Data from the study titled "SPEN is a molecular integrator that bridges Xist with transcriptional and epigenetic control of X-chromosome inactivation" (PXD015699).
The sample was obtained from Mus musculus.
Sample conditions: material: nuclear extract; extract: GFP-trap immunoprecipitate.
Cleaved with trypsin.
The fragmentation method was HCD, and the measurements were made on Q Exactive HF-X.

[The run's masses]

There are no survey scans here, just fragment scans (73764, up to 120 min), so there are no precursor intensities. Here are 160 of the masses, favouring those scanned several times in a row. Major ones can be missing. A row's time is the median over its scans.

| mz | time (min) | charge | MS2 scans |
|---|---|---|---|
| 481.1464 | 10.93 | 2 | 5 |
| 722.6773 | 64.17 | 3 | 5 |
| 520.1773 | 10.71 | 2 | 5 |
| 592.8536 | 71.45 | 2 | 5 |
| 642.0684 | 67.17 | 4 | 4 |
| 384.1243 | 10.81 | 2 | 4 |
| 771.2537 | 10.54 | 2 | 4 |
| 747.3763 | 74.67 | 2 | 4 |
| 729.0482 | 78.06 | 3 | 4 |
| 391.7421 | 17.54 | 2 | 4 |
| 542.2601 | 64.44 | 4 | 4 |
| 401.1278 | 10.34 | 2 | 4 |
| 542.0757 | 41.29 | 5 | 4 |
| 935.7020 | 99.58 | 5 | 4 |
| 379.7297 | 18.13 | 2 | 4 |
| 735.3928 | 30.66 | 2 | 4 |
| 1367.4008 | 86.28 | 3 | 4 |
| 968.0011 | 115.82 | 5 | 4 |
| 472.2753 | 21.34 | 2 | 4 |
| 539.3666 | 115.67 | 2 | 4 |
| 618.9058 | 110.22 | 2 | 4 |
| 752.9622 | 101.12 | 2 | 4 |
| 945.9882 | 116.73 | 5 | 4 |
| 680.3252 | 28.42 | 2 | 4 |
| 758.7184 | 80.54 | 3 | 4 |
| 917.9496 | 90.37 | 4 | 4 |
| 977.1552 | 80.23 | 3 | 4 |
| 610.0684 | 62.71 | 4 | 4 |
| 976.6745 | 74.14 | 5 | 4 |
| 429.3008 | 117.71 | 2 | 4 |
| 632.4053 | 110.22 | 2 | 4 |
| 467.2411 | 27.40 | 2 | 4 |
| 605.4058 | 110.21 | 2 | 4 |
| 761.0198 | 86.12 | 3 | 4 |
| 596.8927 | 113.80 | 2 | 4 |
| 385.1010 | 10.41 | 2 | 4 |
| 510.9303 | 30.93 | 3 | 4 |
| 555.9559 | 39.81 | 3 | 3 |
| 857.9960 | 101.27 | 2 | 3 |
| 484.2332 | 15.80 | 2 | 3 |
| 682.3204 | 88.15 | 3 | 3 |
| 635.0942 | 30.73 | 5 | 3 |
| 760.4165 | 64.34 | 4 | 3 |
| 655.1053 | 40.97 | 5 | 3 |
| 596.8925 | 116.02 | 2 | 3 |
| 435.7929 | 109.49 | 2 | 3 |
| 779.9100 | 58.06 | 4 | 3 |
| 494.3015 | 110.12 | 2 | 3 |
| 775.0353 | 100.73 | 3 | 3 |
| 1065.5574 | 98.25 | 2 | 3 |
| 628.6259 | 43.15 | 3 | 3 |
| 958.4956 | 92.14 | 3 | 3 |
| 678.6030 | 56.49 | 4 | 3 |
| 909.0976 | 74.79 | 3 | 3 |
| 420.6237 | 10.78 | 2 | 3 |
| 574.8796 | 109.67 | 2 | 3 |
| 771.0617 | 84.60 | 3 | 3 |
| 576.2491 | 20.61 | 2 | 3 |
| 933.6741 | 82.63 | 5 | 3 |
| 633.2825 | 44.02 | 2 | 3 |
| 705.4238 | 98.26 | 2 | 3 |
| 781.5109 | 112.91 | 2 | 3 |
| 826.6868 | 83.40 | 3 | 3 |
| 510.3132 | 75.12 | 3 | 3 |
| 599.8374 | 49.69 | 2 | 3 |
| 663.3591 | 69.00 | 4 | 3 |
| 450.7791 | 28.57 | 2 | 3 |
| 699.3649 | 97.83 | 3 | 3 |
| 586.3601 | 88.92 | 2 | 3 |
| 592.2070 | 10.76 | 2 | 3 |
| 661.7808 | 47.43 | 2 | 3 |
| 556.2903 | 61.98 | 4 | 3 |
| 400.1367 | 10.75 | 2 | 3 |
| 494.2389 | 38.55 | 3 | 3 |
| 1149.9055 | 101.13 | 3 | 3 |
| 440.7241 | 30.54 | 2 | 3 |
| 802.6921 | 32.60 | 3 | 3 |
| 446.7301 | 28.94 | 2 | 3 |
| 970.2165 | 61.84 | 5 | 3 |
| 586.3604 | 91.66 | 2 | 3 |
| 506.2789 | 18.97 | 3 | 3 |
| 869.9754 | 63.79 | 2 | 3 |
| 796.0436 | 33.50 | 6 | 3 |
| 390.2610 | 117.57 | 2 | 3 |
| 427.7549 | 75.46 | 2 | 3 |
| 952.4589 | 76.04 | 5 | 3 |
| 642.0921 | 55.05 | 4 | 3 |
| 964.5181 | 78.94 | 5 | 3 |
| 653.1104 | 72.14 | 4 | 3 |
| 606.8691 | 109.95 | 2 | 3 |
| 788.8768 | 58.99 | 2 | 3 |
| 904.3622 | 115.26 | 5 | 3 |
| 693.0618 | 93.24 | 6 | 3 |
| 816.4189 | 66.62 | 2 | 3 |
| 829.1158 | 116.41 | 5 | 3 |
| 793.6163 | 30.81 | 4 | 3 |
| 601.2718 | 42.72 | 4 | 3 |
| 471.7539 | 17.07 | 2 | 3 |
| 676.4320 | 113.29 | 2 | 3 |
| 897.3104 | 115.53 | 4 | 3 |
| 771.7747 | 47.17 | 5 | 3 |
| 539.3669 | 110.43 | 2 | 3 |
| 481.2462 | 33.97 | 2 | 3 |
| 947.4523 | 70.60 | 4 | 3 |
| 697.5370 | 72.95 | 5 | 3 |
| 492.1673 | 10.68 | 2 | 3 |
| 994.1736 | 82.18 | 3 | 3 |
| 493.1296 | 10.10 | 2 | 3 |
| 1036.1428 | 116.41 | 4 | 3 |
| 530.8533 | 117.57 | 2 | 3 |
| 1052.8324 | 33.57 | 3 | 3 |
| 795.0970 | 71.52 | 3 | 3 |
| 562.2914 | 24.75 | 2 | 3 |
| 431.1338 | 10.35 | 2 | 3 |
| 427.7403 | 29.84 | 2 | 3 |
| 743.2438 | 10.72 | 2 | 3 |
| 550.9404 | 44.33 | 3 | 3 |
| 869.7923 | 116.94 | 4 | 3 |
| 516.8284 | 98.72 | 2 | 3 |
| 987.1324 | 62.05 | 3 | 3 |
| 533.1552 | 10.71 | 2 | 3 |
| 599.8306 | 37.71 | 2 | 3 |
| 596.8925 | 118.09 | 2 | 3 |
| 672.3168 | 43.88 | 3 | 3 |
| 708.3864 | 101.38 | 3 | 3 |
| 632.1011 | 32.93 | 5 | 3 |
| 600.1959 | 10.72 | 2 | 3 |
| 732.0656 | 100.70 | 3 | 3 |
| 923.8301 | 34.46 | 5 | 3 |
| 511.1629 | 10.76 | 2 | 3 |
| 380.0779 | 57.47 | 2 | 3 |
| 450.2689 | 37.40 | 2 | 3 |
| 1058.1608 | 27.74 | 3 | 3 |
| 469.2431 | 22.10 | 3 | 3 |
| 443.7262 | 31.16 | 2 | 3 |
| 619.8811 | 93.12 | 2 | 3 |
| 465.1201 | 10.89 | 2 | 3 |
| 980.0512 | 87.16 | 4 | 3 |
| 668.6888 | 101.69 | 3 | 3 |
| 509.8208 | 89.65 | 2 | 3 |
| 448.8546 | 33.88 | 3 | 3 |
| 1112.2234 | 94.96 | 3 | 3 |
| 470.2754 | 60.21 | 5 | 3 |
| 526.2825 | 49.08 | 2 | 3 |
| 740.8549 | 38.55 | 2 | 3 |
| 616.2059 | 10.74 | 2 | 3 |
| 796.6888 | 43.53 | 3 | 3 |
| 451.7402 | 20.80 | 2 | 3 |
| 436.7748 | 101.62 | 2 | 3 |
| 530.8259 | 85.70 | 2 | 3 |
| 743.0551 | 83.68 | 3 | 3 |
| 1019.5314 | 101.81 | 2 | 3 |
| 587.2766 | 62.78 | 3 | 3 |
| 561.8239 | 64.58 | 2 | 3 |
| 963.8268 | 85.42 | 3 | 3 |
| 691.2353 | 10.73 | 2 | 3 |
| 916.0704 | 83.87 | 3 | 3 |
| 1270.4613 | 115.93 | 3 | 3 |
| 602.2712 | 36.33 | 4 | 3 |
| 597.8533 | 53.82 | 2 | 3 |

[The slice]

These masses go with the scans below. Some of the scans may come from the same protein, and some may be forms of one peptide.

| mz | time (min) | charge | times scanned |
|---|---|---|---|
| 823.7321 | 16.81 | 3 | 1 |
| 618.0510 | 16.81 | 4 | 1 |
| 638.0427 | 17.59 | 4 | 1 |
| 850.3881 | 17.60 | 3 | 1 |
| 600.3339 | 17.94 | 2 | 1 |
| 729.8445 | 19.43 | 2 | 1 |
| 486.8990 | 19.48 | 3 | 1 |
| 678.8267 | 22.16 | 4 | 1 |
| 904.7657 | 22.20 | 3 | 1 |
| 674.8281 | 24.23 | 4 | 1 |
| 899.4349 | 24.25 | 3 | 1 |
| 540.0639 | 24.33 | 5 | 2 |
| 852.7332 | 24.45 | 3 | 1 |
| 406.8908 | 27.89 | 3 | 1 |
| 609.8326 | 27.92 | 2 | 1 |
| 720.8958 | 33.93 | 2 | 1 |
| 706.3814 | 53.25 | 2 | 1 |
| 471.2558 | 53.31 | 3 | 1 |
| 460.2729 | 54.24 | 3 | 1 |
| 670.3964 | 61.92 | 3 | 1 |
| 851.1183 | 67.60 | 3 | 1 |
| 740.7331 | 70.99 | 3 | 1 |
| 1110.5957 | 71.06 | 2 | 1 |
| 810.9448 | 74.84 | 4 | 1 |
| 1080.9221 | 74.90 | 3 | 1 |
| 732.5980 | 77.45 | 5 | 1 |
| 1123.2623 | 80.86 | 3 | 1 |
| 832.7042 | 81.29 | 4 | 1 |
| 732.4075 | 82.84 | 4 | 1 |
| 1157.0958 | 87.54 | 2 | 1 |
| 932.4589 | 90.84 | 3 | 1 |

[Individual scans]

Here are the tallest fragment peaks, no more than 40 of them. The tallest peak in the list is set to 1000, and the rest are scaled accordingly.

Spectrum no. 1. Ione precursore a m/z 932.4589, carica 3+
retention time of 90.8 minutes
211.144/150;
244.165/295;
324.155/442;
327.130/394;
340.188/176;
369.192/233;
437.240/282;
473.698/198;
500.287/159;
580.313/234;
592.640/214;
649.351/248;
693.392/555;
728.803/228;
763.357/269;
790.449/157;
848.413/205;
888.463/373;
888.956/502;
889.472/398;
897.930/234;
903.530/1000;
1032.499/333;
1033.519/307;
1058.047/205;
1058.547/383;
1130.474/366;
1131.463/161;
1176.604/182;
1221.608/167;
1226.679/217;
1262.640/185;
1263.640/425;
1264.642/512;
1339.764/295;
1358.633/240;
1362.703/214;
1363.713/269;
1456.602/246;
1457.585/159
What each peak is: 244.165: y2 | 473.698: y8++ | 1130.474: y10 | 1456.602: y14 | 728.803: y14++ | 580.313: b5 | 693.392: b6 | 790.449: b7 | 903.530: b8 | 1226.679: b11 | 1339.764: b12 | 848.413: y8-H3PO4 | 1032.499: y10-H3PO4 | 1358.633: y14-H3PO4 | 897.930: y18-H3PO4++ | 211.144: internal-LP | 324.155: internal-PPE | 327.130: internal-PGGD | 340.188: internal-PEL | 437.240: internal-LPPE
Candidate peptides:
  HLLTDLPLPPELPGGDPSPPDS[Phospho]PEPK (prob. 0.75)
Source protein: Cyclin-dependent kinase 12 (Cdk12, Q14AX6), if the peptide is right

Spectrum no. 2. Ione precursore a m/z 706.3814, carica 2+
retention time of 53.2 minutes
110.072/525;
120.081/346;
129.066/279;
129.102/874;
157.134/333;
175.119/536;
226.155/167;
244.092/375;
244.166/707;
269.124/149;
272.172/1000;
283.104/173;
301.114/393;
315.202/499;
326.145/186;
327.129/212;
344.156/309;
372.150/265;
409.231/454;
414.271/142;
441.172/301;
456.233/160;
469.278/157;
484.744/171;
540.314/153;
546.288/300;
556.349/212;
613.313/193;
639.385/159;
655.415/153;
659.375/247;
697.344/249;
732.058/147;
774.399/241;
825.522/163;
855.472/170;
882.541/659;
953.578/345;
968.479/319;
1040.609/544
What each peak is: 244.166: y2 | 315.202: y3 | 414.271: y4 | 556.349: y6 | 655.415: y7 | 825.522: y9 | 882.541: y10 | 953.578: y11 | 1040.609: y12 | 129.066: b2 | 244.092: b3 | 301.114: b4 | 372.150: b5 | 129.102: y1-H2O | 226.155: y2-H2O | 283.104: b4-H2O | 441.172: b6-H2O | 344.156: a5
Candidate peptides:
  AGDGASAGGLVAAVAPK (prob. 0.99)
Source protein: Zinc finger protein 609 (Znf609, Q8BZ47)

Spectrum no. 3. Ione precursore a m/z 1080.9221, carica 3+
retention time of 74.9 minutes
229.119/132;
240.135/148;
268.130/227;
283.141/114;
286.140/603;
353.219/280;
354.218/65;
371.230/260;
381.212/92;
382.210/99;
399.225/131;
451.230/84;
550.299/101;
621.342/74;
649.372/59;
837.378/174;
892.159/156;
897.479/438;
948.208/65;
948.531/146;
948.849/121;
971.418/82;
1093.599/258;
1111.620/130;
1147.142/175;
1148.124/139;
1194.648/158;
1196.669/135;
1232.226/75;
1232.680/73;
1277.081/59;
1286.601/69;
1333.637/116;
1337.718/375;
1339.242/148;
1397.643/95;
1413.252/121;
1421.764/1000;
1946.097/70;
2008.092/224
What each peak is: 897.479: y9 | 1093.599: y11 | 1194.648: y12 | 2008.092: y19 | 1111.620: y21++ | 1147.142: y22++ | 1196.669: y23++ | 1421.764: y28++ | 229.119: b2 | 286.140: b3 | 399.225: b4 | 1413.252: y28-NH3++ | 268.130: b3-H2O | 381.212: b4-H2O | 371.230: a4 | 283.141: internal-APN | 382.210: internal-PNAV | 451.230: internal-PAPNA | 550.299: internal-PAPNAV
Candidate peptides:
  EVGIPAPNAVATLPDNIKFVTPVPGPQGKEGK (prob. 0.90)
Source protein: Zinc finger protein 609 (Znf609, Q8BZ47)

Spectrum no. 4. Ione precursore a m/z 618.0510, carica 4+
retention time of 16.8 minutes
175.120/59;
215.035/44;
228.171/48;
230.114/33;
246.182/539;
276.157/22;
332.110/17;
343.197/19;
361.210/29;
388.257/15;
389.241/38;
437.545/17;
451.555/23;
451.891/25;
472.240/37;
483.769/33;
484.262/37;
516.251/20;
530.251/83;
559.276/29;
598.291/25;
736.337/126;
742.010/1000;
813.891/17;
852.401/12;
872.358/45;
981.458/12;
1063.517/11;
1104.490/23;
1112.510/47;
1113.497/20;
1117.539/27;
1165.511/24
What each peak is: 246.182: y2 | 361.210: y3 | 852.401: y8 | 1117.539: y11 | 559.276: y11++ | 813.891: y15++ | 530.251: b10++ | 451.555: b12+++ | 1112.510: b21++ | 742.010: b21+++ | 228.171: y2-H2O | 343.197: y3-H2O | 472.240: y4-H2O | 332.110: internal-SED | 451.891: b12+++ 13C
Candidate peptides:
  GRRGSQNSSEHRPPASSTSEDVK (prob. 0.90)
Source protein: Zinc finger protein 609 (Znf609, Q8BZ47)

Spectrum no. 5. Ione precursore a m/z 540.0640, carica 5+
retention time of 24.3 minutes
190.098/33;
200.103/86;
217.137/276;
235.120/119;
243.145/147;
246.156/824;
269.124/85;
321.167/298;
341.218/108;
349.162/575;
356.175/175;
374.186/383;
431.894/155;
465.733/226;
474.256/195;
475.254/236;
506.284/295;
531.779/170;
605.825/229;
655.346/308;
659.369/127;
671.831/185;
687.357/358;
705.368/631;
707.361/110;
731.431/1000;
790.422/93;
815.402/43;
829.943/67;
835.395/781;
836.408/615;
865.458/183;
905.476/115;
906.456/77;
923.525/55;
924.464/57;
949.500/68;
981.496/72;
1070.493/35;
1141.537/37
What each peak is: 1070.493: y11 | 1141.537: y12 | 835.395: y18++ | 465.733: b8++ | 671.831: b12++ | 707.361: b13++
Candidate peptides:
  RMRPSSNTPVSEAAAASDSKGTSSSSK (prob. 0.60)
Source protein: Zinc finger protein 609 (Znf609, Q8BZ47), if the peptide is right

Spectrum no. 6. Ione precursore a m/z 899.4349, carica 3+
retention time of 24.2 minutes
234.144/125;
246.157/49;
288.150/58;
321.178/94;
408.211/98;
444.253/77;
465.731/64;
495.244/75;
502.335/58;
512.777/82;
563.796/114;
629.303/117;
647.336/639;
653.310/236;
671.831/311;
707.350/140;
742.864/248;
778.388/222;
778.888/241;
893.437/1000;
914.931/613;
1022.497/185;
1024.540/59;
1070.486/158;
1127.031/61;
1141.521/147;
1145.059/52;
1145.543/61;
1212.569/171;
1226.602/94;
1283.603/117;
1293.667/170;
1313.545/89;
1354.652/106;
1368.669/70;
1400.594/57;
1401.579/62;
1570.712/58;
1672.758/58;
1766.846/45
What each peak is: 234.144: y2 | 321.178: y3 | 408.211: y4 | 495.244: y5 | 653.310: y7 | 1070.486: y11 | 1141.521: y12 | 1212.569: y13 | 1283.603: y14 | 1354.652: y15 | 1570.712: y17 | 1766.846: y19 | 1127.031: y24++ | 288.150: b2 | 444.253: b3 | 465.731: b8++ | 563.796: b10++ | 671.831: b12++ | 707.350: b13++ | 742.864: b14++ | 778.388: b15++ | 914.931: b18++ | 1022.497: b20++ | 1145.059: b23++ | 893.437: precursor-H2O+++ | 778.888: b15++ 13C
Candidate peptides:
  RMRPSSNTPVSEAAAASDSKGTSSSSK (prob. 0.99)
Source protein: Zinc finger protein 609 (Znf609, Q8BZ47)

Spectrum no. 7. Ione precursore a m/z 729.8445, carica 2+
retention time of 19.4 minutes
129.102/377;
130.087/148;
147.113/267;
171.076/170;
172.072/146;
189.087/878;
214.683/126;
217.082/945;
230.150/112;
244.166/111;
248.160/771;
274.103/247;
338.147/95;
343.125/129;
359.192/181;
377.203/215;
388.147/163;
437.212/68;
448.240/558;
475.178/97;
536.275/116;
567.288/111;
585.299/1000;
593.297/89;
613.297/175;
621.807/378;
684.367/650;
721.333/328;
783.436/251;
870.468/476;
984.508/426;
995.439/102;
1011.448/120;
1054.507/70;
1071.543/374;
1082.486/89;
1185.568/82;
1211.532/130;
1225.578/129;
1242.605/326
What each peak is: 147.113: y1 | 248.160: y2 | 377.203: y3 | 448.240: y4 | 585.299: y5 | 684.367: y6 | 783.436: y7 | 870.468: y8 | 984.508: y9 | 1071.543: y10 | 536.275: y10++ | 593.297: y11++ | 1242.605: y12 | 621.807: y12++ | 217.082: b2 | 274.103: b3 | 388.147: b4 | 475.178: b5 | 1011.448: b10 | 1082.486: b11 | 1211.532: b12 | 129.102: y1-H2O | 130.087: y1-NH3 | 230.150: y2-H2O | 359.192: y3-H2O | 567.288: y5-H2O | 1054.507: y10-NH3 | 1225.578: y12-NH3 | 613.297: y12-NH3++ | 189.087: a2 | 721.333: precursor-NH3++ | 172.072: internal-GN | 338.147: internal-HAE | 437.212: internal-VHAE
Candidate peptides:
  SEGNSNSVVHAETK (prob. 0.99)
Source protein: Cyclin-dependent kinase 12 (Cdk12, Q14AX6)

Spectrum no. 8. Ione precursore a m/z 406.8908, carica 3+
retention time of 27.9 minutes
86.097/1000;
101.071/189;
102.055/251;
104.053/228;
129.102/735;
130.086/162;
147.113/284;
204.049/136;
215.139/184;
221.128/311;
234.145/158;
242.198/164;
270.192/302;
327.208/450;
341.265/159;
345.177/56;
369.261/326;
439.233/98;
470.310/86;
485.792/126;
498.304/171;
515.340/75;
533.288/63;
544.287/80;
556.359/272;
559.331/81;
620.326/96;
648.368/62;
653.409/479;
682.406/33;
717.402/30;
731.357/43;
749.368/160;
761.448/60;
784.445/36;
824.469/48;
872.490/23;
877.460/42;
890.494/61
What each peak is: 147.113: y1 | 234.145: y2 | 533.288: y5 | 620.326: y6 | 749.368: y7 | 877.460: y8 | 439.233: y8++ | 129.102: y1-H2O | 130.086: y1-NH3 | 345.177: y3-H2O | 731.357: y7-H2O | 544.287: y10-H2O++ | 215.139: a2 | 86.097: imm L/I | 102.055: imm E
Candidate peptides:
  LEVKESGLESK (prob. 0.99)
Source protein: Cyclin-dependent kinase 12 (Cdk12, Q14AX6)
Further peaks fit a co-eluting peptide: RIVEQDTMPPKGVR, charge 4, m/z 407.23; its peaks: 270.192: b2 | 369.261: b3 | 498.304: b4 | 556.359: y5 | 653.409: y6 | 784.445: y7

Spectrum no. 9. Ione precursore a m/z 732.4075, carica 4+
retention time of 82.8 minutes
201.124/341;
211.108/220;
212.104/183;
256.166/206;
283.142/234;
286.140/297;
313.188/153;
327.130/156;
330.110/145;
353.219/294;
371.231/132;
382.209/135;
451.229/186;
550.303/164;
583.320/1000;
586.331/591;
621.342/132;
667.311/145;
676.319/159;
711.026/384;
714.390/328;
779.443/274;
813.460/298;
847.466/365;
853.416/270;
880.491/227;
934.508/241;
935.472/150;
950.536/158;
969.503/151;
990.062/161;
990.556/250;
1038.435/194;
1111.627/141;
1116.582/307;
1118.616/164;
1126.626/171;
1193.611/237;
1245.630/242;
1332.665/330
Relative to scan 3, this peptide measures about 314.14 Da lighter. Shared peaks include scan 3's b3. Moved by the same mass, divided by the ion's charge: that scan's y11 to 779.443 (y8 here), y12 to 880.491 (y9 here), y22++ to 990.062 (y19++ here).
What each peak is: 583.320: y6 | 779.443: y8 | 880.491: y9 | 1126.626: y11 | 847.466: y16++ | 990.062: y19++ | 286.140: b3 | 211.108: b2-H2O | 201.124: a2 | 283.142: internal-APN | 327.130: internal-PDN | 382.209: internal-PNAV | 451.229: internal-PAPNA | 550.303: internal-PAPNAV | 990.556: y19++ 13C
Candidate peptides:
  EVGIPAPNAVATLPDNIKFVTPVPGPQGK (prob. 0.90)
Source protein: Zinc finger protein 609 (Znf609, Q8BZ47)

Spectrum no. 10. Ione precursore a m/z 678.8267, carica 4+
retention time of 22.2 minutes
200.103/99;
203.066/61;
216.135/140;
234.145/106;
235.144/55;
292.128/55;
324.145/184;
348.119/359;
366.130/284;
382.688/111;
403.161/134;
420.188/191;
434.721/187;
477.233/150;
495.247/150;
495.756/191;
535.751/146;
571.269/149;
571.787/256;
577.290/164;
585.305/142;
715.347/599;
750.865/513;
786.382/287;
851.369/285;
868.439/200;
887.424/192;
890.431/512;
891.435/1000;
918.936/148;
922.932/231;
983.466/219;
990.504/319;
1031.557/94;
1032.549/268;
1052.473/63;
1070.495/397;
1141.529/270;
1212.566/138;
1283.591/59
Against scan 6, the neutral mass is about 15.99 Da heavier. The peaks in common include that scan's y2, y5, y11, y12, y13 and y14. Shifted by that mass, divided by the ion's charge: that scan's b10++ to 571.787, b13++ to 715.347, b14++ to 750.865, b15++ to 786.382, b18++ to 922.932.
What each peak is: 234.145: y2 | 495.247: y5 | 868.439: y9 | 434.721: y9++ | 983.466: y10 | 1070.495: y11 | 535.751: y11++ | 1141.529: y12 | 571.269: y12++ | 1212.566: y13 | 1283.591: y14 | 571.787: b10++ | 715.347: b13++ | 477.233: b13+++ | 750.865: b14++ | 786.382: b15++ | 922.932: b18++ | 216.135: y2-H2O | 382.688: y8-NH3++ | 1052.473: y11-H2O | 203.066: internal-SD
Candidate peptides:
  RM[Oxidation]RPSSNTPVSEAAAASDSKGTSSSSK (prob. 0.90)
Source protein: Zinc finger protein 609 (Znf609, Q8BZ47)

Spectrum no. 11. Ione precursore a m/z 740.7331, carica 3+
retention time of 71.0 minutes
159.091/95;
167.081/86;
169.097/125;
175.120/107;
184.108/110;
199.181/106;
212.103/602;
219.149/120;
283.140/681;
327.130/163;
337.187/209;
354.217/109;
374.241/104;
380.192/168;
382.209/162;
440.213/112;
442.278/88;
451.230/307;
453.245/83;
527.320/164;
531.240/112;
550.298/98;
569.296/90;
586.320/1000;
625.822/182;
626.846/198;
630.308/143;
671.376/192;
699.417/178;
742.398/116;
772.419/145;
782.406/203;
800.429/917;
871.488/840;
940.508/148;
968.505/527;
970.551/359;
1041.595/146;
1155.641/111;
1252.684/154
What each peak is: 374.241: y3 | 586.320: y5 | 871.488: y8 | 970.551: y9 | 1041.595: y10 | 1155.641: y11 | 1252.684: y12 | 626.846: y12++ | 531.240: b5 | 630.308: b6 | 968.505: b10 | 625.822: b13++ | 569.296: y5-NH3 | 782.406: b8-H2O | 940.508: a10 | 169.097: internal-PA | 184.108: internal-PN-CO | 212.103: internal-PN | 283.140: internal-APN | 327.130: internal-PDN | 380.192: internal-PAPN | 382.209: internal-PNAV | 440.213: internal-LPDN | 451.230: internal-PAPNA | 453.245: internal-PNAVA | 550.298: internal-PAPNAV
Candidate peptides:
  [Acetyl]-SGSKEVGIPAPNAVATLPDNIK (prob. 0.99)
Source protein: Zinc finger protein 609 (Znf609, Q8BZ47)

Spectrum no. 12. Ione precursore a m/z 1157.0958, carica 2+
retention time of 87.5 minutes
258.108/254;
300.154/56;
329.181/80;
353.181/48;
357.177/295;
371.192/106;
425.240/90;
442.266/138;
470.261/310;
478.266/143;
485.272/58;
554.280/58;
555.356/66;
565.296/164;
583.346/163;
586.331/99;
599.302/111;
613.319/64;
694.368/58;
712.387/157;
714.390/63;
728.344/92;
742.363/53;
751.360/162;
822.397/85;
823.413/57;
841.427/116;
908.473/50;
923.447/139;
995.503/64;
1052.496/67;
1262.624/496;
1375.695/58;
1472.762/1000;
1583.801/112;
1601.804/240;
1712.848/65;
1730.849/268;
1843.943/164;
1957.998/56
What each peak is: 478.266: y4 | 565.296: y5 | 751.360: y7 | 822.397: y8 | 923.447: y9 | 1052.496: y10 | 1262.624: y12 | 1472.762: y14 | 1601.804: y15 | 1730.849: y16 | 1843.943: y17 | 258.108: b3 | 357.177: b4 | 470.261: b5 | 583.346: b6 | 712.387: b7 | 841.427: b8 | 1583.801: y15-H2O | 1712.848: y16-H2O | 823.413: b8-H2O | 329.181: a4 | 442.266: a5 | 300.154: internal-AEV
Candidate peptides:
  GAEVLLEEPLPLETAGESPSFK (prob. 0.99)
Source protein: Zinc finger protein 263 (Znf263, Q8CF60)

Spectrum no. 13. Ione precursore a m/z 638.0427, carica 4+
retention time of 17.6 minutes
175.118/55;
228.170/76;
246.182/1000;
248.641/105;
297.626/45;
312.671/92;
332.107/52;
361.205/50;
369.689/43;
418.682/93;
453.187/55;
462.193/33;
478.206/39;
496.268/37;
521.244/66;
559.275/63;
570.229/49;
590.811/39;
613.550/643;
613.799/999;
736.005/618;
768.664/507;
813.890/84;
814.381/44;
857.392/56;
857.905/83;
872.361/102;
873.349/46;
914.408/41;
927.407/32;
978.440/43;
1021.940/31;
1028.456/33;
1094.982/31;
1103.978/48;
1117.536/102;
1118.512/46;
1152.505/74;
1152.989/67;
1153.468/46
Against scan 4, the neutral mass is about 79.97 Da heavier. Shared peaks include scan 4's y2, y3, y11, y11++ and y15++. Moved by the same mass, divided by the ion's charge: scan 4's b10++ to 570.229, b12+++ to 478.206, b21++ to 1152.505, b21+++ to 768.664.
What each peak is: 246.182: y2 | 361.205: y3 | 1117.536: y11 | 559.275: y11++ | 813.890: y15++ | 857.392: y16++ | 978.440: y18++ | 297.626: b5++ | 418.682: b7++ | 462.193: b8++ | 570.229: b10++ | 478.206: b12+++ | 1094.982: b20++ | 1152.505: b21++ | 768.664: b21+++ | 228.170: y2-H2O | 496.268: b5-H3PO4 | 248.641: b5-H3PO4++ | 312.671: b6-H3PO4++ | 369.689: b7-H3PO4++ | 453.187: b8-H2O++ | 521.244: b10-H3PO4++ | 927.407: b17-H2O++ | 1021.940: b19-NH3++ | 613.550: precursor-H3PO4++++ | 332.107: internal-SED | 613.799: precursor-H3PO4++++ 13C
Candidate peptides:
  GRRGS[Phospho]QNSSEHRPPASSTSEDVK (prob. 0.90)
Source protein: Zinc finger protein 609 (Znf609, Q8BZ47)

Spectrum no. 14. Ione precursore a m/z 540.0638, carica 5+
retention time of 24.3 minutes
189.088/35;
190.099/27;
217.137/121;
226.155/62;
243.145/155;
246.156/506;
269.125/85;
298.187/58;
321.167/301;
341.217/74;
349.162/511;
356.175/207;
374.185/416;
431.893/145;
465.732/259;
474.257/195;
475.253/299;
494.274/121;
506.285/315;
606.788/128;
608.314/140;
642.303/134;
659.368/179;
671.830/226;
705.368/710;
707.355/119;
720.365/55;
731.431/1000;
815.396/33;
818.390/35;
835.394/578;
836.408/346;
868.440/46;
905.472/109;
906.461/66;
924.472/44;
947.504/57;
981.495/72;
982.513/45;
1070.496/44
Same neutral mass as scan 6, in a different charge state and at about the same time. Shared peaks include that scan's b8++, b12++, b13++ and y11.
What each peak is: 868.440: y9 | 1070.496: y11 | 606.788: y13++ | 642.303: y14++ | 835.394: y18++ | 465.732: b8++ | 671.830: b12++ | 707.355: b13++
Candidate peptides:
  RMRPSSNTPVSEAAAASDSKGTSSSSK (prob. 0.90)
Source protein: Zinc finger protein 609 (Znf609, Q8BZ47)

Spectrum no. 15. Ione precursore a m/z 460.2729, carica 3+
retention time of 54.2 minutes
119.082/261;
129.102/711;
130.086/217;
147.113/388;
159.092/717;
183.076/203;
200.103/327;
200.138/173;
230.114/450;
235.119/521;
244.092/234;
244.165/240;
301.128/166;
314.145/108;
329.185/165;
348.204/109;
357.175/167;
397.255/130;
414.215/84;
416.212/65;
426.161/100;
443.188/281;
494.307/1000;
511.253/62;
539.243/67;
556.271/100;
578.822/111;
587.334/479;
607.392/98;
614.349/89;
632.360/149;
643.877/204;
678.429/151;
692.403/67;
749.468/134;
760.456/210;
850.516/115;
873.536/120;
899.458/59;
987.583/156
What each peak is: 147.113: y1 | 397.255: y3 | 494.307: y4 | 607.392: y5 | 678.429: y6 | 749.468: y7 | 850.516: y8 | 230.114: b2 | 329.185: b3 | 416.212: b4 | 129.102: y1-H2O | 130.086: y1-NH3 | 348.204: internal-IPH
Candidate peptides:
  TQVSITAAIPHLK (prob. 0.99)
Source protein: Cyclin-dependent kinase 12 (Cdk12, Q14AX6)
Further peaks fit a co-eluting peptide: AQNELIWNIKDELKK, charge 4, m/z 461.26; its peaks: 200.103: b2 | 314.145: b3 | 443.188: b4 | 556.271: b5 | 632.360: y5 | 760.456: y6 | 873.536: y7 | 987.583: y8

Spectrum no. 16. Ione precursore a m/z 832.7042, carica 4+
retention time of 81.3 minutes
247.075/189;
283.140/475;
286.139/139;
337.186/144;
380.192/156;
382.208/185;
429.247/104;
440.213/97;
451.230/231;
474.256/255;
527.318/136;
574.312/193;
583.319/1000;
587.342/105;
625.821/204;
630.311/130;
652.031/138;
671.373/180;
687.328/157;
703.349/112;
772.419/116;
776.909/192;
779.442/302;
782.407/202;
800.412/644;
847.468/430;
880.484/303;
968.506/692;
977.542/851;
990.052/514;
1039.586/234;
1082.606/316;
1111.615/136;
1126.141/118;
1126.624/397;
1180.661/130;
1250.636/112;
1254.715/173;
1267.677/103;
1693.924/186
Compared with scan 11, the neutral mass is about 1107.61 Da heavier. Recurring here: scan 11's b6, b10 and b13++. Shifted by that mass, divided by the ion's charge: scan 11's y5 to 1693.924 (y16 here), y12++ to 1180.661 (y23++ here).
What each peak is: 429.247: y4 | 583.319: y6 | 779.442: y8 | 880.484: y9 | 1126.624: y11 | 1254.715: y12 | 1693.924: y16 | 847.468: y16++ | 990.052: y19++ | 1039.586: y20++ | 1180.661: y23++ | 630.311: b6 | 687.328: b7 | 800.412: b8 | 968.506: b10 | 1250.636: b13 | 625.821: b13++ | 782.407: b8-H2O | 772.419: a8 | 283.140: internal-APN | 286.139: internal-EVG | 380.192: internal-PAPN | 382.208: internal-PNAV | 440.213: internal-LPDN | 451.230: internal-PAPNA
Candidate peptides:
  [Acetyl]-SGSKEVGIPAPNAVATLPDNIKFVTPVPGPQGK (prob. 0.90)
Source protein: Zinc finger protein 609 (Znf609, Q8BZ47)

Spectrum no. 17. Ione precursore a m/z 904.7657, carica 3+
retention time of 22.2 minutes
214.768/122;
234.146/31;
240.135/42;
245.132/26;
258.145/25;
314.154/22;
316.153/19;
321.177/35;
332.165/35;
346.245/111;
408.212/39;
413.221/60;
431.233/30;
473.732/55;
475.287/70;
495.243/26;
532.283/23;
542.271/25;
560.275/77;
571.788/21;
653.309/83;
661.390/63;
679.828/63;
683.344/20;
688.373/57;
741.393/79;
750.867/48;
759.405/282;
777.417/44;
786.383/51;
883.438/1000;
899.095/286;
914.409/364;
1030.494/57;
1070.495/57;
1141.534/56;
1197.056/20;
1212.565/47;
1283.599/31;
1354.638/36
Same neutral mass as scan 10, in a different charge state and at about the same time. Shared peaks include scan 10's b14++, b15++, y2, y5, y11, y12, y13 and y14.
What each peak is: 234.146: y2 | 321.177: y3 | 408.212: y4 | 495.243: y5 | 653.309: y7 | 1070.495: y11 | 1141.534: y12 | 1212.565: y13 | 1283.599: y14 | 1354.638: y15 | 473.732: b8++ | 571.788: b10++ | 679.828: b12++ | 750.867: b14++ | 786.383: b15++ | 1030.494: b20++ | 314.154: b5-NH3++ | 914.409: b18-NH3++ | 883.438: precursor-CH4SO+++ | 899.095: precursor-NH3+++ | 316.153: internal-VSE
Candidate peptides:
  RM[Oxidation]RPSSNTPVSEAAAASDSKGTSSSSK (prob. 0.90)
Source protein: Zinc finger protein 609 (Znf609, Q8BZ47)

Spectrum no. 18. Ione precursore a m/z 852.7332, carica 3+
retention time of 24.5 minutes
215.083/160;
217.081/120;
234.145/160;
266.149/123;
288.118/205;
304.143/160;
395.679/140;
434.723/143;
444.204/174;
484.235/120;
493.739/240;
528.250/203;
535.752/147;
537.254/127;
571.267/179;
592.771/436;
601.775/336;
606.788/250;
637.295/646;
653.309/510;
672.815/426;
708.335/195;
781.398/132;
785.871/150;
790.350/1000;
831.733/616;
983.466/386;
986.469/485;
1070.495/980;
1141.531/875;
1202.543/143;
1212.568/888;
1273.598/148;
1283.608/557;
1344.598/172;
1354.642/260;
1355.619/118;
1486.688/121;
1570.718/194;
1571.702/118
Compared with scan 17, this peptide measures about 156.10 Da lighter. Recurring here: scan 17's y2, y7, y11, y12, y13, y14 and y15. Shifted by that mass, divided by the ion's charge: that scan's b8++ to 395.679 (b7++ here), b10++ to 493.739 (b9++ here), b12++ to 601.775 (b11++ here), b14++ to 672.815 (b13++ here), b15++ to 708.335 (b14++ here).
What each peak is: 234.145: y2 | 653.309: y7 | 781.398: y8 | 434.723: y9++ | 983.466: y10 | 1070.495: y11 | 535.752: y11++ | 1141.531: y12 | 571.267: y12++ | 1212.568: y13 | 606.788: y13++ | 1283.608: y14 | 1354.642: y15 | 1570.718: y17 | 785.871: y17++ | 304.143: b2 | 790.350: b7 | 395.679: b7++ | 444.204: b8++ | 986.469: b9 | 493.739: b9++ | 537.254: b10++ | 1202.543: b11 | 601.775: b11++ | 637.295: b12++ | 672.815: b13++ | 708.335: b14++ | 1486.688: b15 | 528.250: b10-H2O++ | 592.771: b11-H2O++ | 217.081: internal-SE | 288.118: internal-SEA
Candidate peptides:
  M[Oxidation]RPSSNTPVSEAAAASDSKGTSSSSK (prob. 0.99)
Source protein: Zinc finger protein 609 (Znf609, Q8BZ47)

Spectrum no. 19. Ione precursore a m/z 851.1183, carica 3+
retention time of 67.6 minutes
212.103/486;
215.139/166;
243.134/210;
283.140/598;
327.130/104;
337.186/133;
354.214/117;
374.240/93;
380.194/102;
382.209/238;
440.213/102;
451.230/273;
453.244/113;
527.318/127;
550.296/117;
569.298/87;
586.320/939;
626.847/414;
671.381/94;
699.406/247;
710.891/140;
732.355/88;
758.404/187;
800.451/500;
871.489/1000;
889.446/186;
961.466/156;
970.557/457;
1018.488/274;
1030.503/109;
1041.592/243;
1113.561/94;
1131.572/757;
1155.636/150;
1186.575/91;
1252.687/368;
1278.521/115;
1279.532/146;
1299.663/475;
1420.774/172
Relative to scan 11, the neutral mass is about 331.16 Da heavier. Shared peaks include that scan's y3, y5, y8, y9, y10, y11, y12 and y12++. Shifted by that mass: that scan's b6 to 961.466 (b9 here), b10 to 1299.663 (b13 here).
What each peak is: 374.240: y3 | 586.320: y5 | 699.406: y6 | 800.451: y7 | 871.489: y8 | 970.557: y9 | 1041.592: y10 | 1155.636: y11 | 1252.687: y12 | 626.847: y12++ | 1420.774: y14 | 710.891: y14++ | 243.134: b2 | 961.466: b9 | 1018.488: b10 | 1131.572: b11 | 1299.663: b13 | 569.298: y5-NH3 | 1113.561: b11-H2O | 215.139: a2 | 212.103: internal-PN | 283.140: internal-APN | 327.130: internal-PDN | 380.194: internal-PAPN | 382.209: internal-PNAV | 440.213: internal-LPDN | 451.230: internal-PAPNA | 453.244: internal-PNAVA | 550.296: internal-PAPNAV
Candidate peptides:
  LEMSGSKEVGIPAPNAVATLPDNIK (prob. 0.99)
Source protein: Zinc finger protein 609 (Znf609, Q8BZ47)

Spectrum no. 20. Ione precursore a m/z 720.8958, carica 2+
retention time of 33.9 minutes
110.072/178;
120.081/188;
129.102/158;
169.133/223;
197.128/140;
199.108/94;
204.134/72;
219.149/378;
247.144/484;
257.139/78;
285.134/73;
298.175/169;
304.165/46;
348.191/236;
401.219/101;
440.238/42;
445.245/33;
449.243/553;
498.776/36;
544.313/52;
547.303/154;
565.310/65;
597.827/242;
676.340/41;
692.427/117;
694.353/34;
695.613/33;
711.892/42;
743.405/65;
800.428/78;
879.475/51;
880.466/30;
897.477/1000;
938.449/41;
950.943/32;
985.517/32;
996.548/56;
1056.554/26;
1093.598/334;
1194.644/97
Against scan 3, this peptide measures about 1799.97 Da lighter. Shared peaks include scan 3's y9, y11 and y12.
What each peak is: 204.134: y2 | 743.405: y7 | 800.428: y8 | 897.477: y9 | 449.243: y9++ | 996.548: y10 | 498.776: y10++ | 1093.598: y11 | 547.303: y11++ | 1194.644: y12 | 597.827: y12++ | 247.144: b2 | 348.191: b3 | 445.245: b4 | 544.313: b5 | 129.102: y1-H2O | 879.475: y9-H2O | 440.238: y9-H2O++ | 219.149: a2 | 711.892: precursor-H2O++ | 169.133: internal-PV-CO | 197.128: internal-PV | 199.108: internal-TP | 298.175: internal-VTP | 565.310: internal-PGPQGK | 120.081: imm F
Candidate peptides:
  FVTPVPGPQGKEGK (prob. 0.99)
Source protein: Zinc finger protein 609 (Znf609, Q8BZ47)

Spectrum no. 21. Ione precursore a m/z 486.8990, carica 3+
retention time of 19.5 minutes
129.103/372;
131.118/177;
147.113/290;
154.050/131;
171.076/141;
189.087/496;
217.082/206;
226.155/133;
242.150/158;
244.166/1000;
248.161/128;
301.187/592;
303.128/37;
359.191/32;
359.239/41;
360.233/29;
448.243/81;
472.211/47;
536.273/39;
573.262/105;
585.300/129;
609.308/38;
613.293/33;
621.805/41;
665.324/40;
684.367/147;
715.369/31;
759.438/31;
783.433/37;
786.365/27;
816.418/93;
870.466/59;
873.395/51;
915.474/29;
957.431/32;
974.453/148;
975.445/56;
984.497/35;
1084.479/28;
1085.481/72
The same neutral mass as scan 7, at another charge and at about the same time. Shared peaks include scan 7's y4, y5, y6, y7, y8, y9, y10++ and y12++.
What each peak is: 147.113: y1 | 248.161: y2 | 448.243: y4 | 585.300: y5 | 684.367: y6 | 783.433: y7 | 870.466: y8 | 984.497: y9 | 536.273: y10++ | 621.805: y12++ | 217.082: b2 | 129.103: y1-H2O | 359.191: y3-H2O | 613.293: y12-NH3++ | 189.087: a2
Candidate peptides:
  SEGNSNSVVHAETK (prob. 0.99)
Source protein: Cyclin-dependent kinase 12 (Cdk12, Q14AX6)

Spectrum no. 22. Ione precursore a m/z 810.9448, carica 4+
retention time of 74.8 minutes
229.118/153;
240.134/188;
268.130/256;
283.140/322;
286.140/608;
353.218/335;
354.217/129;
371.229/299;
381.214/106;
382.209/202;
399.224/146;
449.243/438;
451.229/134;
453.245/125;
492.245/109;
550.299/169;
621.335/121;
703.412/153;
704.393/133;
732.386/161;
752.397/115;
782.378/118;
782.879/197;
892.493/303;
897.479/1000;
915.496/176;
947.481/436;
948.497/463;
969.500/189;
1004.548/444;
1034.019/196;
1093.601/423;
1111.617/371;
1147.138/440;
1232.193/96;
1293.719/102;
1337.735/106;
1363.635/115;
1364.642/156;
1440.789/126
The same neutral mass as scan 3, in a different charge state and at about the same time. The peaks in common include that scan's b2, b3, b4, y9, y11, y21++ and y22++.
What each peak is: 897.479: y9 | 449.243: y9++ | 1093.601: y11 | 1293.719: y13 | 1440.789: y14 | 1004.548: y19++ | 1111.617: y21++ | 1147.138: y22++ | 1232.193: y24++ | 1337.735: y26++ | 229.118: b2 | 286.140: b3 | 399.224: b4 | 268.130: b3-H2O | 381.214: b4-H2O | 892.493: b18-NH3++ | 371.229: a4 | 283.140: internal-APN | 382.209: internal-PNAV | 451.229: internal-PAPNA | 453.245: internal-PNAVA | 550.299: internal-PAPNAV
Candidate peptides:
  EVGIPAPNAVATLPDNIKFVTPVPGPQGKEGK (prob. 0.90)
Source protein: Zinc finger protein 609 (Znf609, Q8BZ47)
Further peaks fit a co-eluting peptide: SFKEFLLSLDDSVDETEAVKR, charge 3, m/z 810.08; its peaks: 492.245: b4 | 703.412: y6 | 752.397: b6 | 947.481: y8 | 1363.635: y12

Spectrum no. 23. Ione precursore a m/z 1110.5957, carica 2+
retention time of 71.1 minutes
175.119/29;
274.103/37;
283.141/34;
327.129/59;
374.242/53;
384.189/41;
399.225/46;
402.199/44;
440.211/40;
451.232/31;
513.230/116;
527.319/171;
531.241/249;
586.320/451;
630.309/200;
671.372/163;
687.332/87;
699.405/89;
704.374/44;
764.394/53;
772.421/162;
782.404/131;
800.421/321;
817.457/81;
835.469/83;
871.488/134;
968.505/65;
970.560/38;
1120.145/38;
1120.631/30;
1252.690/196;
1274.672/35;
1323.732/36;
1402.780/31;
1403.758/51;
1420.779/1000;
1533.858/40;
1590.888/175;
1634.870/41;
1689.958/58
Same neutral mass as scan 11, at another charge and at about the same time. The peaks in common include scan 11's b5, b6, b10, y3, y5, y8, y9 and y12.
What each peak is: 374.242: y3 | 586.320: y5 | 699.405: y6 | 871.488: y8 | 970.560: y9 | 1252.690: y12 | 1323.732: y13 | 1420.779: y14 | 1533.858: y15 | 1590.888: y16 | 1689.958: y17 | 274.103: b3 | 402.199: b4 | 531.241: b5 | 630.309: b6 | 687.332: b7 | 800.421: b8 | 968.505: b10 | 1634.870: b17 | 1402.780: y14-H2O | 1403.758: y14-NH3 | 384.189: b4-H2O | 513.230: b5-H2O | 782.404: b8-H2O | 772.421: a8 | 283.141: internal-APN | 327.129: internal-PDN | 399.225: internal-EVGI | 440.211: internal-LPDN | 451.232: internal-PAPNA
Candidate peptides:
  [Acetyl]-SGSKEVGIPAPNAVATLPDNIK (prob. 0.99)
Source protein: Zinc finger protein 609 (Znf609, Q8BZ47)

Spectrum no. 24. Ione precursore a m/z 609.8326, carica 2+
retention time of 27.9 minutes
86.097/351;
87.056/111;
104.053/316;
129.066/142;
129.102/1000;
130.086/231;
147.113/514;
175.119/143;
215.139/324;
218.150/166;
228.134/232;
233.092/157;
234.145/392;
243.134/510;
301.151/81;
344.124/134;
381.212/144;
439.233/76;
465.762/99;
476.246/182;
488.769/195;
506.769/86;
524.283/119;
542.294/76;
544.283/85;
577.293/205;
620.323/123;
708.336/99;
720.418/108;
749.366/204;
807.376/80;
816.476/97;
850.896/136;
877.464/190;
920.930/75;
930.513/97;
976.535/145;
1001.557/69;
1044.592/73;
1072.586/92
Same neutral mass as scan 8, in a different charge state and at about the same time. Shared peaks include that scan's y1, y2, y6, y7, y8 and y8++.
What each peak is: 147.113: y1 | 234.145: y2 | 620.323: y6 | 749.366: y7 | 877.464: y8 | 439.233: y8++ | 976.535: y9 | 488.769: y9++ | 243.134: b2 | 129.102: y1-H2O | 130.086: y1-NH3 | 544.283: y10-H2O++ | 215.139: a2 | 86.097: imm L/I
Candidate peptides:
  LEVKESGLESK (prob. 0.99)
Source protein: Cyclin-dependent kinase 12 (Cdk12, Q14AX6)

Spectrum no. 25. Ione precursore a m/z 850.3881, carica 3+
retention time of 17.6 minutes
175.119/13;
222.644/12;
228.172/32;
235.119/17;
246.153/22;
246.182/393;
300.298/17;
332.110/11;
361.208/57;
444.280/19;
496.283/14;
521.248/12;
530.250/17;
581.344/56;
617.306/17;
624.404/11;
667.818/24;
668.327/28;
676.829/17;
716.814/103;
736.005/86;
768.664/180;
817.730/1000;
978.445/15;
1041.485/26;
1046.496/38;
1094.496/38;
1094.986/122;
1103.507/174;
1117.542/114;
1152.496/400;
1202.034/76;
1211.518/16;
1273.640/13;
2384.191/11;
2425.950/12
Same neutral mass as scan 13, at another charge and at about the same time. Recurring here: that scan's b20++, b21++, y2, y3, y11 and y18++.
What each peak is: 246.182: y2 | 361.208: y3 | 1117.542: y11 | 1273.640: y12 | 978.445: y18++ | 716.814: b12++ | 1094.986: b20++ | 1152.496: b21++ | 1202.034: b22++ | 228.172: y2-H2O | 496.283: b5-H3PO4 | 1041.485: b10-H3PO4 | 521.248: b10-H3PO4++ | 667.818: b12-H3PO4++ | 1103.507: b21-H3PO4++ | 817.730: precursor-H3PO4+++ | 332.110: internal-SED
Candidate peptides:
  GRRGS[Phospho]QNSSEHRPPASSTSEDVK (prob. 0.55)
  GRRGSQNSS[Phospho]EHRPPASSTSEDVK (prob. 0.15)
  GRRGSQNS[Phospho]SEHRPPASSTSEDVK (prob. 0.15)
The doubt is over which residue is modified.
Source protein: Zinc finger protein 609 (Znf609, Q8BZ47)

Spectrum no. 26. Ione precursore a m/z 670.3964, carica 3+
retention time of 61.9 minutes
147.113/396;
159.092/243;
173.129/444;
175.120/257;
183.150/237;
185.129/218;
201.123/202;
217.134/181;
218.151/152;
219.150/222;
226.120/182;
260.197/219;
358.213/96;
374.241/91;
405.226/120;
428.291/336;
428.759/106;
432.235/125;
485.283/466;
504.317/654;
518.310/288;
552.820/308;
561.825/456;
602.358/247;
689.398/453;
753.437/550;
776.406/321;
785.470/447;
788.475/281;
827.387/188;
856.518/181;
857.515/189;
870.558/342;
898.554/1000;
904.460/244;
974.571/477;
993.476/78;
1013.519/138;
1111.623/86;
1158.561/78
What each peak is: 147.113: y1 | 260.197: y2 | 504.317: y4 | 689.398: y6 | 788.475: y7 | 974.571: y9 | 1111.623: y10 | 405.226: b3 | 785.470: b7 | 898.554: b8 | 518.310: b9++ | 561.825: b10++ | 753.437: b14++ | 552.820: b10-H2O++ | 602.358: b11-H2O++ | 870.558: a8 | 185.129: internal-LA | 226.120: internal-QP | 358.213: internal-PFL
Candidate peptides:
  FTRVPLALHSVVGQPFLK (prob. 0.99)
Source protein: Cyclin-dependent kinase 12 (Cdk12, Q14AX6)

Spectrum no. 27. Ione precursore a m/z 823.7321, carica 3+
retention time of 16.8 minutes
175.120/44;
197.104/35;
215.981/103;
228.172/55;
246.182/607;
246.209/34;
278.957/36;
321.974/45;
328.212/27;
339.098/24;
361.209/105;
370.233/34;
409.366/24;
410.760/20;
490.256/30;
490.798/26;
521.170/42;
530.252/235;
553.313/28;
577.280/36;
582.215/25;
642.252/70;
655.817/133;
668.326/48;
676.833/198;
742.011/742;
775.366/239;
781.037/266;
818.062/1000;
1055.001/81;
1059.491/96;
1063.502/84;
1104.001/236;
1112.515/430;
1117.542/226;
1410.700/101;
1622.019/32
The same neutral mass as scan 4, in a different charge state and at about the same time. Shared peaks include scan 4's b10++, b21++, y2, y3 and y11.
What each peak is: 246.182: y2 | 361.209: y3 | 490.256: y4 | 577.280: y5 | 1117.542: y11 | 1410.700: y13 | 370.233: b3 | 1059.491: b10 | 530.252: b10++ | 676.833: b12++ | 1055.001: b20++ | 1112.515: b21++ | 228.172: y2-H2O | 197.104: b2-NH3 | 668.326: b12-NH3++ | 1104.001: b21-NH3++ | 818.062: precursor-NH3+++
Candidate peptides:
  GRRGSQNSSEHRPPASSTSEDVK (prob. 0.90)
Source protein: Zinc finger protein 609 (Znf609, Q8BZ47)

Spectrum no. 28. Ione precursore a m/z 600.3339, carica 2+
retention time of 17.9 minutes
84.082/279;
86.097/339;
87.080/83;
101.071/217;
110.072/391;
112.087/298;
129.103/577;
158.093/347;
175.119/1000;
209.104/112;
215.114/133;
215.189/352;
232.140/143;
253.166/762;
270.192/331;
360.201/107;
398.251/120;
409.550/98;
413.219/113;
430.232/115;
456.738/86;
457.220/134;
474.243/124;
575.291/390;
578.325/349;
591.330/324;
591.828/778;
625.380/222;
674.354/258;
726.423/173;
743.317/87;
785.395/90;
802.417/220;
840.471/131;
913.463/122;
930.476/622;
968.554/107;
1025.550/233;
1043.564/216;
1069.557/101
What each peak is: 175.119: y1 | 232.140: y2 | 360.201: y3 | 474.243: y4 | 575.291: y5 | 674.354: y6 | 802.417: y7 | 930.476: y8 | 270.192: b2 | 398.251: b3 | 625.380: b5 | 726.423: b6 | 840.471: b7 | 1025.550: b9 | 158.093: y1-NH3 | 215.114: y2-NH3 | 457.220: y4-NH3 | 785.395: y7-NH3 | 456.738: y8-H2O++ | 1069.557: y9-NH3 | 253.166: b2-NH3 | 591.330: precursor-H2O++ | 591.828: precursor-NH3++ | 86.097: imm L/I | 101.071: imm Q | 112.087: imm R-NH3
Candidate peptides:
  LRQQVTNQGR (prob. 0.99)
Source protein: Zinc finger protein 263 (Znf263, Q8CF60)

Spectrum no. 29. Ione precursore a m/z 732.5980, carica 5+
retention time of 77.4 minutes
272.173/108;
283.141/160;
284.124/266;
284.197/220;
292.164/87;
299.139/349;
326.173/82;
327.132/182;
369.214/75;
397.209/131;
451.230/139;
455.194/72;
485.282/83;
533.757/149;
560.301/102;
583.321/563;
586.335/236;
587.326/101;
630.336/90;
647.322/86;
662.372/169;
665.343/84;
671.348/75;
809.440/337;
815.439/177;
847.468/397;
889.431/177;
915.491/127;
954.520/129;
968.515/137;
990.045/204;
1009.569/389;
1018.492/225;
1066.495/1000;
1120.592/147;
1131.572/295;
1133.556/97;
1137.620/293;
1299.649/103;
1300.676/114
Against scan 9, this peptide measures about 732.35 Da heavier. Recurring here: scan 9's y6, y16++ and y19++. Moved by the same mass: scan 9's b3 to 1018.492 (b10 here).
What each peak is: 583.321: y6 | 292.164: y6++ | 847.468: y16++ | 954.520: y18++ | 990.045: y19++ | 1018.492: b10 | 1131.572: b11 | 1299.649: b13 | 915.491: precursor++++ | 283.141: internal-APN | 326.173: internal-LPD | 327.132: internal-PDN | 451.230: internal-PAPNA
Candidate peptides:
  LEMSGSKEVGIPAPNAVATLPDNIKFVTPVPGPQGK (prob. 0.60)
Source protein: Zinc finger protein 609 (Znf609, Q8BZ47), if the peptide is right

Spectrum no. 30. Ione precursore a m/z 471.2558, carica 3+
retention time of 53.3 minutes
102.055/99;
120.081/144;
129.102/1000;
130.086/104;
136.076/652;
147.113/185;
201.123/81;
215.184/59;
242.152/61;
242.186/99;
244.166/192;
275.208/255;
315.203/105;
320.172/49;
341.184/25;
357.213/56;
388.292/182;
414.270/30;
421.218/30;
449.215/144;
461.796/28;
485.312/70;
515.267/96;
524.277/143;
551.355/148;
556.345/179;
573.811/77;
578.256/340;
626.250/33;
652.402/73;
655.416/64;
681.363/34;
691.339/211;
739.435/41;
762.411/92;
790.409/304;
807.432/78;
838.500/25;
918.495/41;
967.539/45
Same neutral mass as scan 2, at another charge and at about the same time. Shared peaks include scan 2's y2, y3, y4, y6 and y7.
What each peak is: 147.113: y1 | 244.166: y2 | 315.203: y3 | 414.270: y4 | 485.312: y5 | 556.345: y6 | 655.416: y7 | 129.102: y1-H2O | 130.086: y1-NH3 | 626.250: b9-H2O
Candidate peptides:
  AGDGASAGGLVAAVAPK (prob. 0.90)
Source protein: Zinc finger protein 609 (Znf609, Q8BZ47)

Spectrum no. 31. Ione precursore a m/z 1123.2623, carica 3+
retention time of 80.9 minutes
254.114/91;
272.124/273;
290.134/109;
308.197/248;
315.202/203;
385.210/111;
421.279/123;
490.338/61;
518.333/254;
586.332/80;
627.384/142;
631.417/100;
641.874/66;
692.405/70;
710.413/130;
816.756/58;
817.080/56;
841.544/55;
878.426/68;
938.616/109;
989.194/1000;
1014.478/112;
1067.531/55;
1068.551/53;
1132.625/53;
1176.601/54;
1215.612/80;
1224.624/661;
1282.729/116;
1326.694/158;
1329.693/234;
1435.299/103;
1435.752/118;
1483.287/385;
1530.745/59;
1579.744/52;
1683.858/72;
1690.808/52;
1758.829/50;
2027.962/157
What each peak is: 315.202: y3 | 627.384: y6 | 1282.729: y12 | 641.874: y12++ | 2027.962: y19 | 1014.478: y19++ | 1224.624: y23++ | 1329.693: y25++ | 1483.287: y28++ | 290.134: b3 | 710.413: b7 | 1215.612: y23-H2O++ | 272.124: b3-H2O | 385.210: b4-H2O | 692.405: b7-H2O | 308.197: internal-LPP | 421.279: internal-LPPL | 518.333: internal-PPLPL | 631.417: internal-PLPPLL
Candidate peptides:
  TSTLPPLPLPPLLPGDDDMDSPKETLPSKPAK (prob. 0.90)
Source protein: Cyclin-dependent kinase 12 (Cdk12, Q14AX6)

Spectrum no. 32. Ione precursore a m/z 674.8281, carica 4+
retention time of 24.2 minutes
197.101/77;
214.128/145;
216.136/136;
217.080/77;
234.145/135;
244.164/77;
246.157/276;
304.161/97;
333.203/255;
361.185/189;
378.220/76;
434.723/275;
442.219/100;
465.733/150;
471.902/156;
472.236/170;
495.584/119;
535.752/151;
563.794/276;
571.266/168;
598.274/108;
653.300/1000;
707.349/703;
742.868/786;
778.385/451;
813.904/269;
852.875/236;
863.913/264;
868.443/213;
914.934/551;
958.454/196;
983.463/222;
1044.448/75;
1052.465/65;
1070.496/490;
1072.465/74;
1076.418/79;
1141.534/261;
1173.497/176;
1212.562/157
The same neutral mass as scan 6, in a different charge state and at about the same time. The peaks in common include that scan's b13++, b14++, b15++, b18++, y2, y11, y12 and y13.
What each peak is: 234.145: y2 | 868.443: y9 | 434.723: y9++ | 983.463: y10 | 1070.496: y11 | 535.752: y11++ | 1141.534: y12 | 571.266: y12++ | 1212.562: y13 | 465.733: b8++ | 563.794: b10++ | 707.349: b13++ | 471.902: b13+++ | 742.868: b14++ | 495.584: b14+++ | 778.385: b15++ | 813.904: b16++ | 914.934: b18++ | 958.454: b19++ | 216.136: y2-H2O | 598.274: y13-NH3++ | 217.080: internal-SE | 472.236: internal-MRPS
Candidate peptides:
  RMRPSSNTPVSEAAAASDSKGTSSSSK (prob. 0.90)
Source protein: Zinc finger protein 609 (Znf609, Q8BZ47)

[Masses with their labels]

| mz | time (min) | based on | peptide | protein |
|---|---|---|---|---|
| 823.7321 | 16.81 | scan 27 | GRRGSQNSSEHRPPASSTSEDVK | Znf609 |
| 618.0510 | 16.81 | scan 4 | GRRGSQNSSEHRPPASSTSEDVK | Znf609 |
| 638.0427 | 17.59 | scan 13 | GRRGS[Phospho]QNSSEHRPPASSTSEDVK | Znf609 |
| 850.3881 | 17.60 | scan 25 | GRRGS[Phospho]QNSSEHRPPASSTSEDVK (site uncertain) | Znf609 |
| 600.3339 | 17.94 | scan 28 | LRQQVTNQGR | Znf263 |
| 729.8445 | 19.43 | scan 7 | SEGNSNSVVHAETK | Cdk12 |
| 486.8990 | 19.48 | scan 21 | SEGNSNSVVHAETK | Cdk12 |
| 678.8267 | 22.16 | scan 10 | RM[Oxidation]RPSSNTPVSEAAAASDSKGTSSSSK | Znf609 |
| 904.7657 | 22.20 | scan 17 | RM[Oxidation]RPSSNTPVSEAAAASDSKGTSSSSK | Znf609 |
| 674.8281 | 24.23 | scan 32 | RMRPSSNTPVSEAAAASDSKGTSSSSK | Znf609 |
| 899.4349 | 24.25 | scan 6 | RMRPSSNTPVSEAAAASDSKGTSSSSK | Znf609 |
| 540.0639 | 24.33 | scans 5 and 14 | RMRPSSNTPVSEAAAASDSKGTSSSSK | Znf609 |
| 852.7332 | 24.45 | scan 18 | M[Oxidation]RPSSNTPVSEAAAASDSKGTSSSSK | Znf609 |
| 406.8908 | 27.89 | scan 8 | LEVKESGLESK | Cdk12 |
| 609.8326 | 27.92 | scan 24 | LEVKESGLESK | Cdk12 |
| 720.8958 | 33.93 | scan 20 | FVTPVPGPQGKEGK | Znf609 |
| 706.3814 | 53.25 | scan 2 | AGDGASAGGLVAAVAPK | Znf609 |
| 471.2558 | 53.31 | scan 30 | AGDGASAGGLVAAVAPK | Znf609 |
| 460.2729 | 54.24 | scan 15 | TQVSITAAIPHLK | Cdk12 |
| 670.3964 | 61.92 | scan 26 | FTRVPLALHSVVGQPFLK | Cdk12 |
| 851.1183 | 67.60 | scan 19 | LEMSGSKEVGIPAPNAVATLPDNIK | Znf609 |
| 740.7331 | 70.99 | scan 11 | [Acetyl]-SGSKEVGIPAPNAVATLPDNIK | Znf609 |
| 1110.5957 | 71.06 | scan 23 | [Acetyl]-SGSKEVGIPAPNAVATLPDNIK | Znf609 |
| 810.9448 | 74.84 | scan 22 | EVGIPAPNAVATLPDNIKFVTPVPGPQGKEGK | Znf609 |
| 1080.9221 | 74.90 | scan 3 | EVGIPAPNAVATLPDNIKFVTPVPGPQGKEGK | Znf609 |
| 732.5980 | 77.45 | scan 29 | LEMSGSKEVGIPAPNAVATLPDNIKFVTPVPGPQGK (uncertain) | Znf609, if the peptide is right |
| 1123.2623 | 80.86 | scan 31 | TSTLPPLPLPPLLPGDDDMDSPKETLPSKPAK | Cdk12 |
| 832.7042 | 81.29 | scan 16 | [Acetyl]-SGSKEVGIPAPNAVATLPDNIKFVTPVPGPQGK | Znf609 |
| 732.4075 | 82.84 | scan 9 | EVGIPAPNAVATLPDNIKFVTPVPGPQGK | Znf609 |
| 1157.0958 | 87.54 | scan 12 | GAEVLLEEPLPLETAGESPSFK | Znf263 |
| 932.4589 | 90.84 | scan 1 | HLLTDLPLPPELPGGDPSPPDS[Phospho]PEPK (uncertain) | Cdk12, if the peptide is right |

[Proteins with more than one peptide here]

- Scans 2, 3, 4, 6, 9, 10, 11, 13, 14, 16, 17, 18, 19, 20, 22, 23, 25, 27, 30 and 32: 10 peptides of Zinc finger protein 609 (Znf609, Q8BZ47). These scans cover residues 49-87, 125-141, 374-400 and 409-431 of its 1413 residues. Scans 5 and 29 may belong here too.
- Scans 7, 8, 15, 21, 24, 26 and 31: 5 peptides of Cyclin-dependent kinase 12 (Cdk12, Q14AX6). These scans cover residues 432-442, 607-651 and 1401-1432 of its 1484 residues. Scan 1 may belong here too.
- Scans 12 and 28: 2 peptides of Zinc finger protein 263 (Znf263, Q8CF60). These scans cover residues 128-159 of its 680 residues.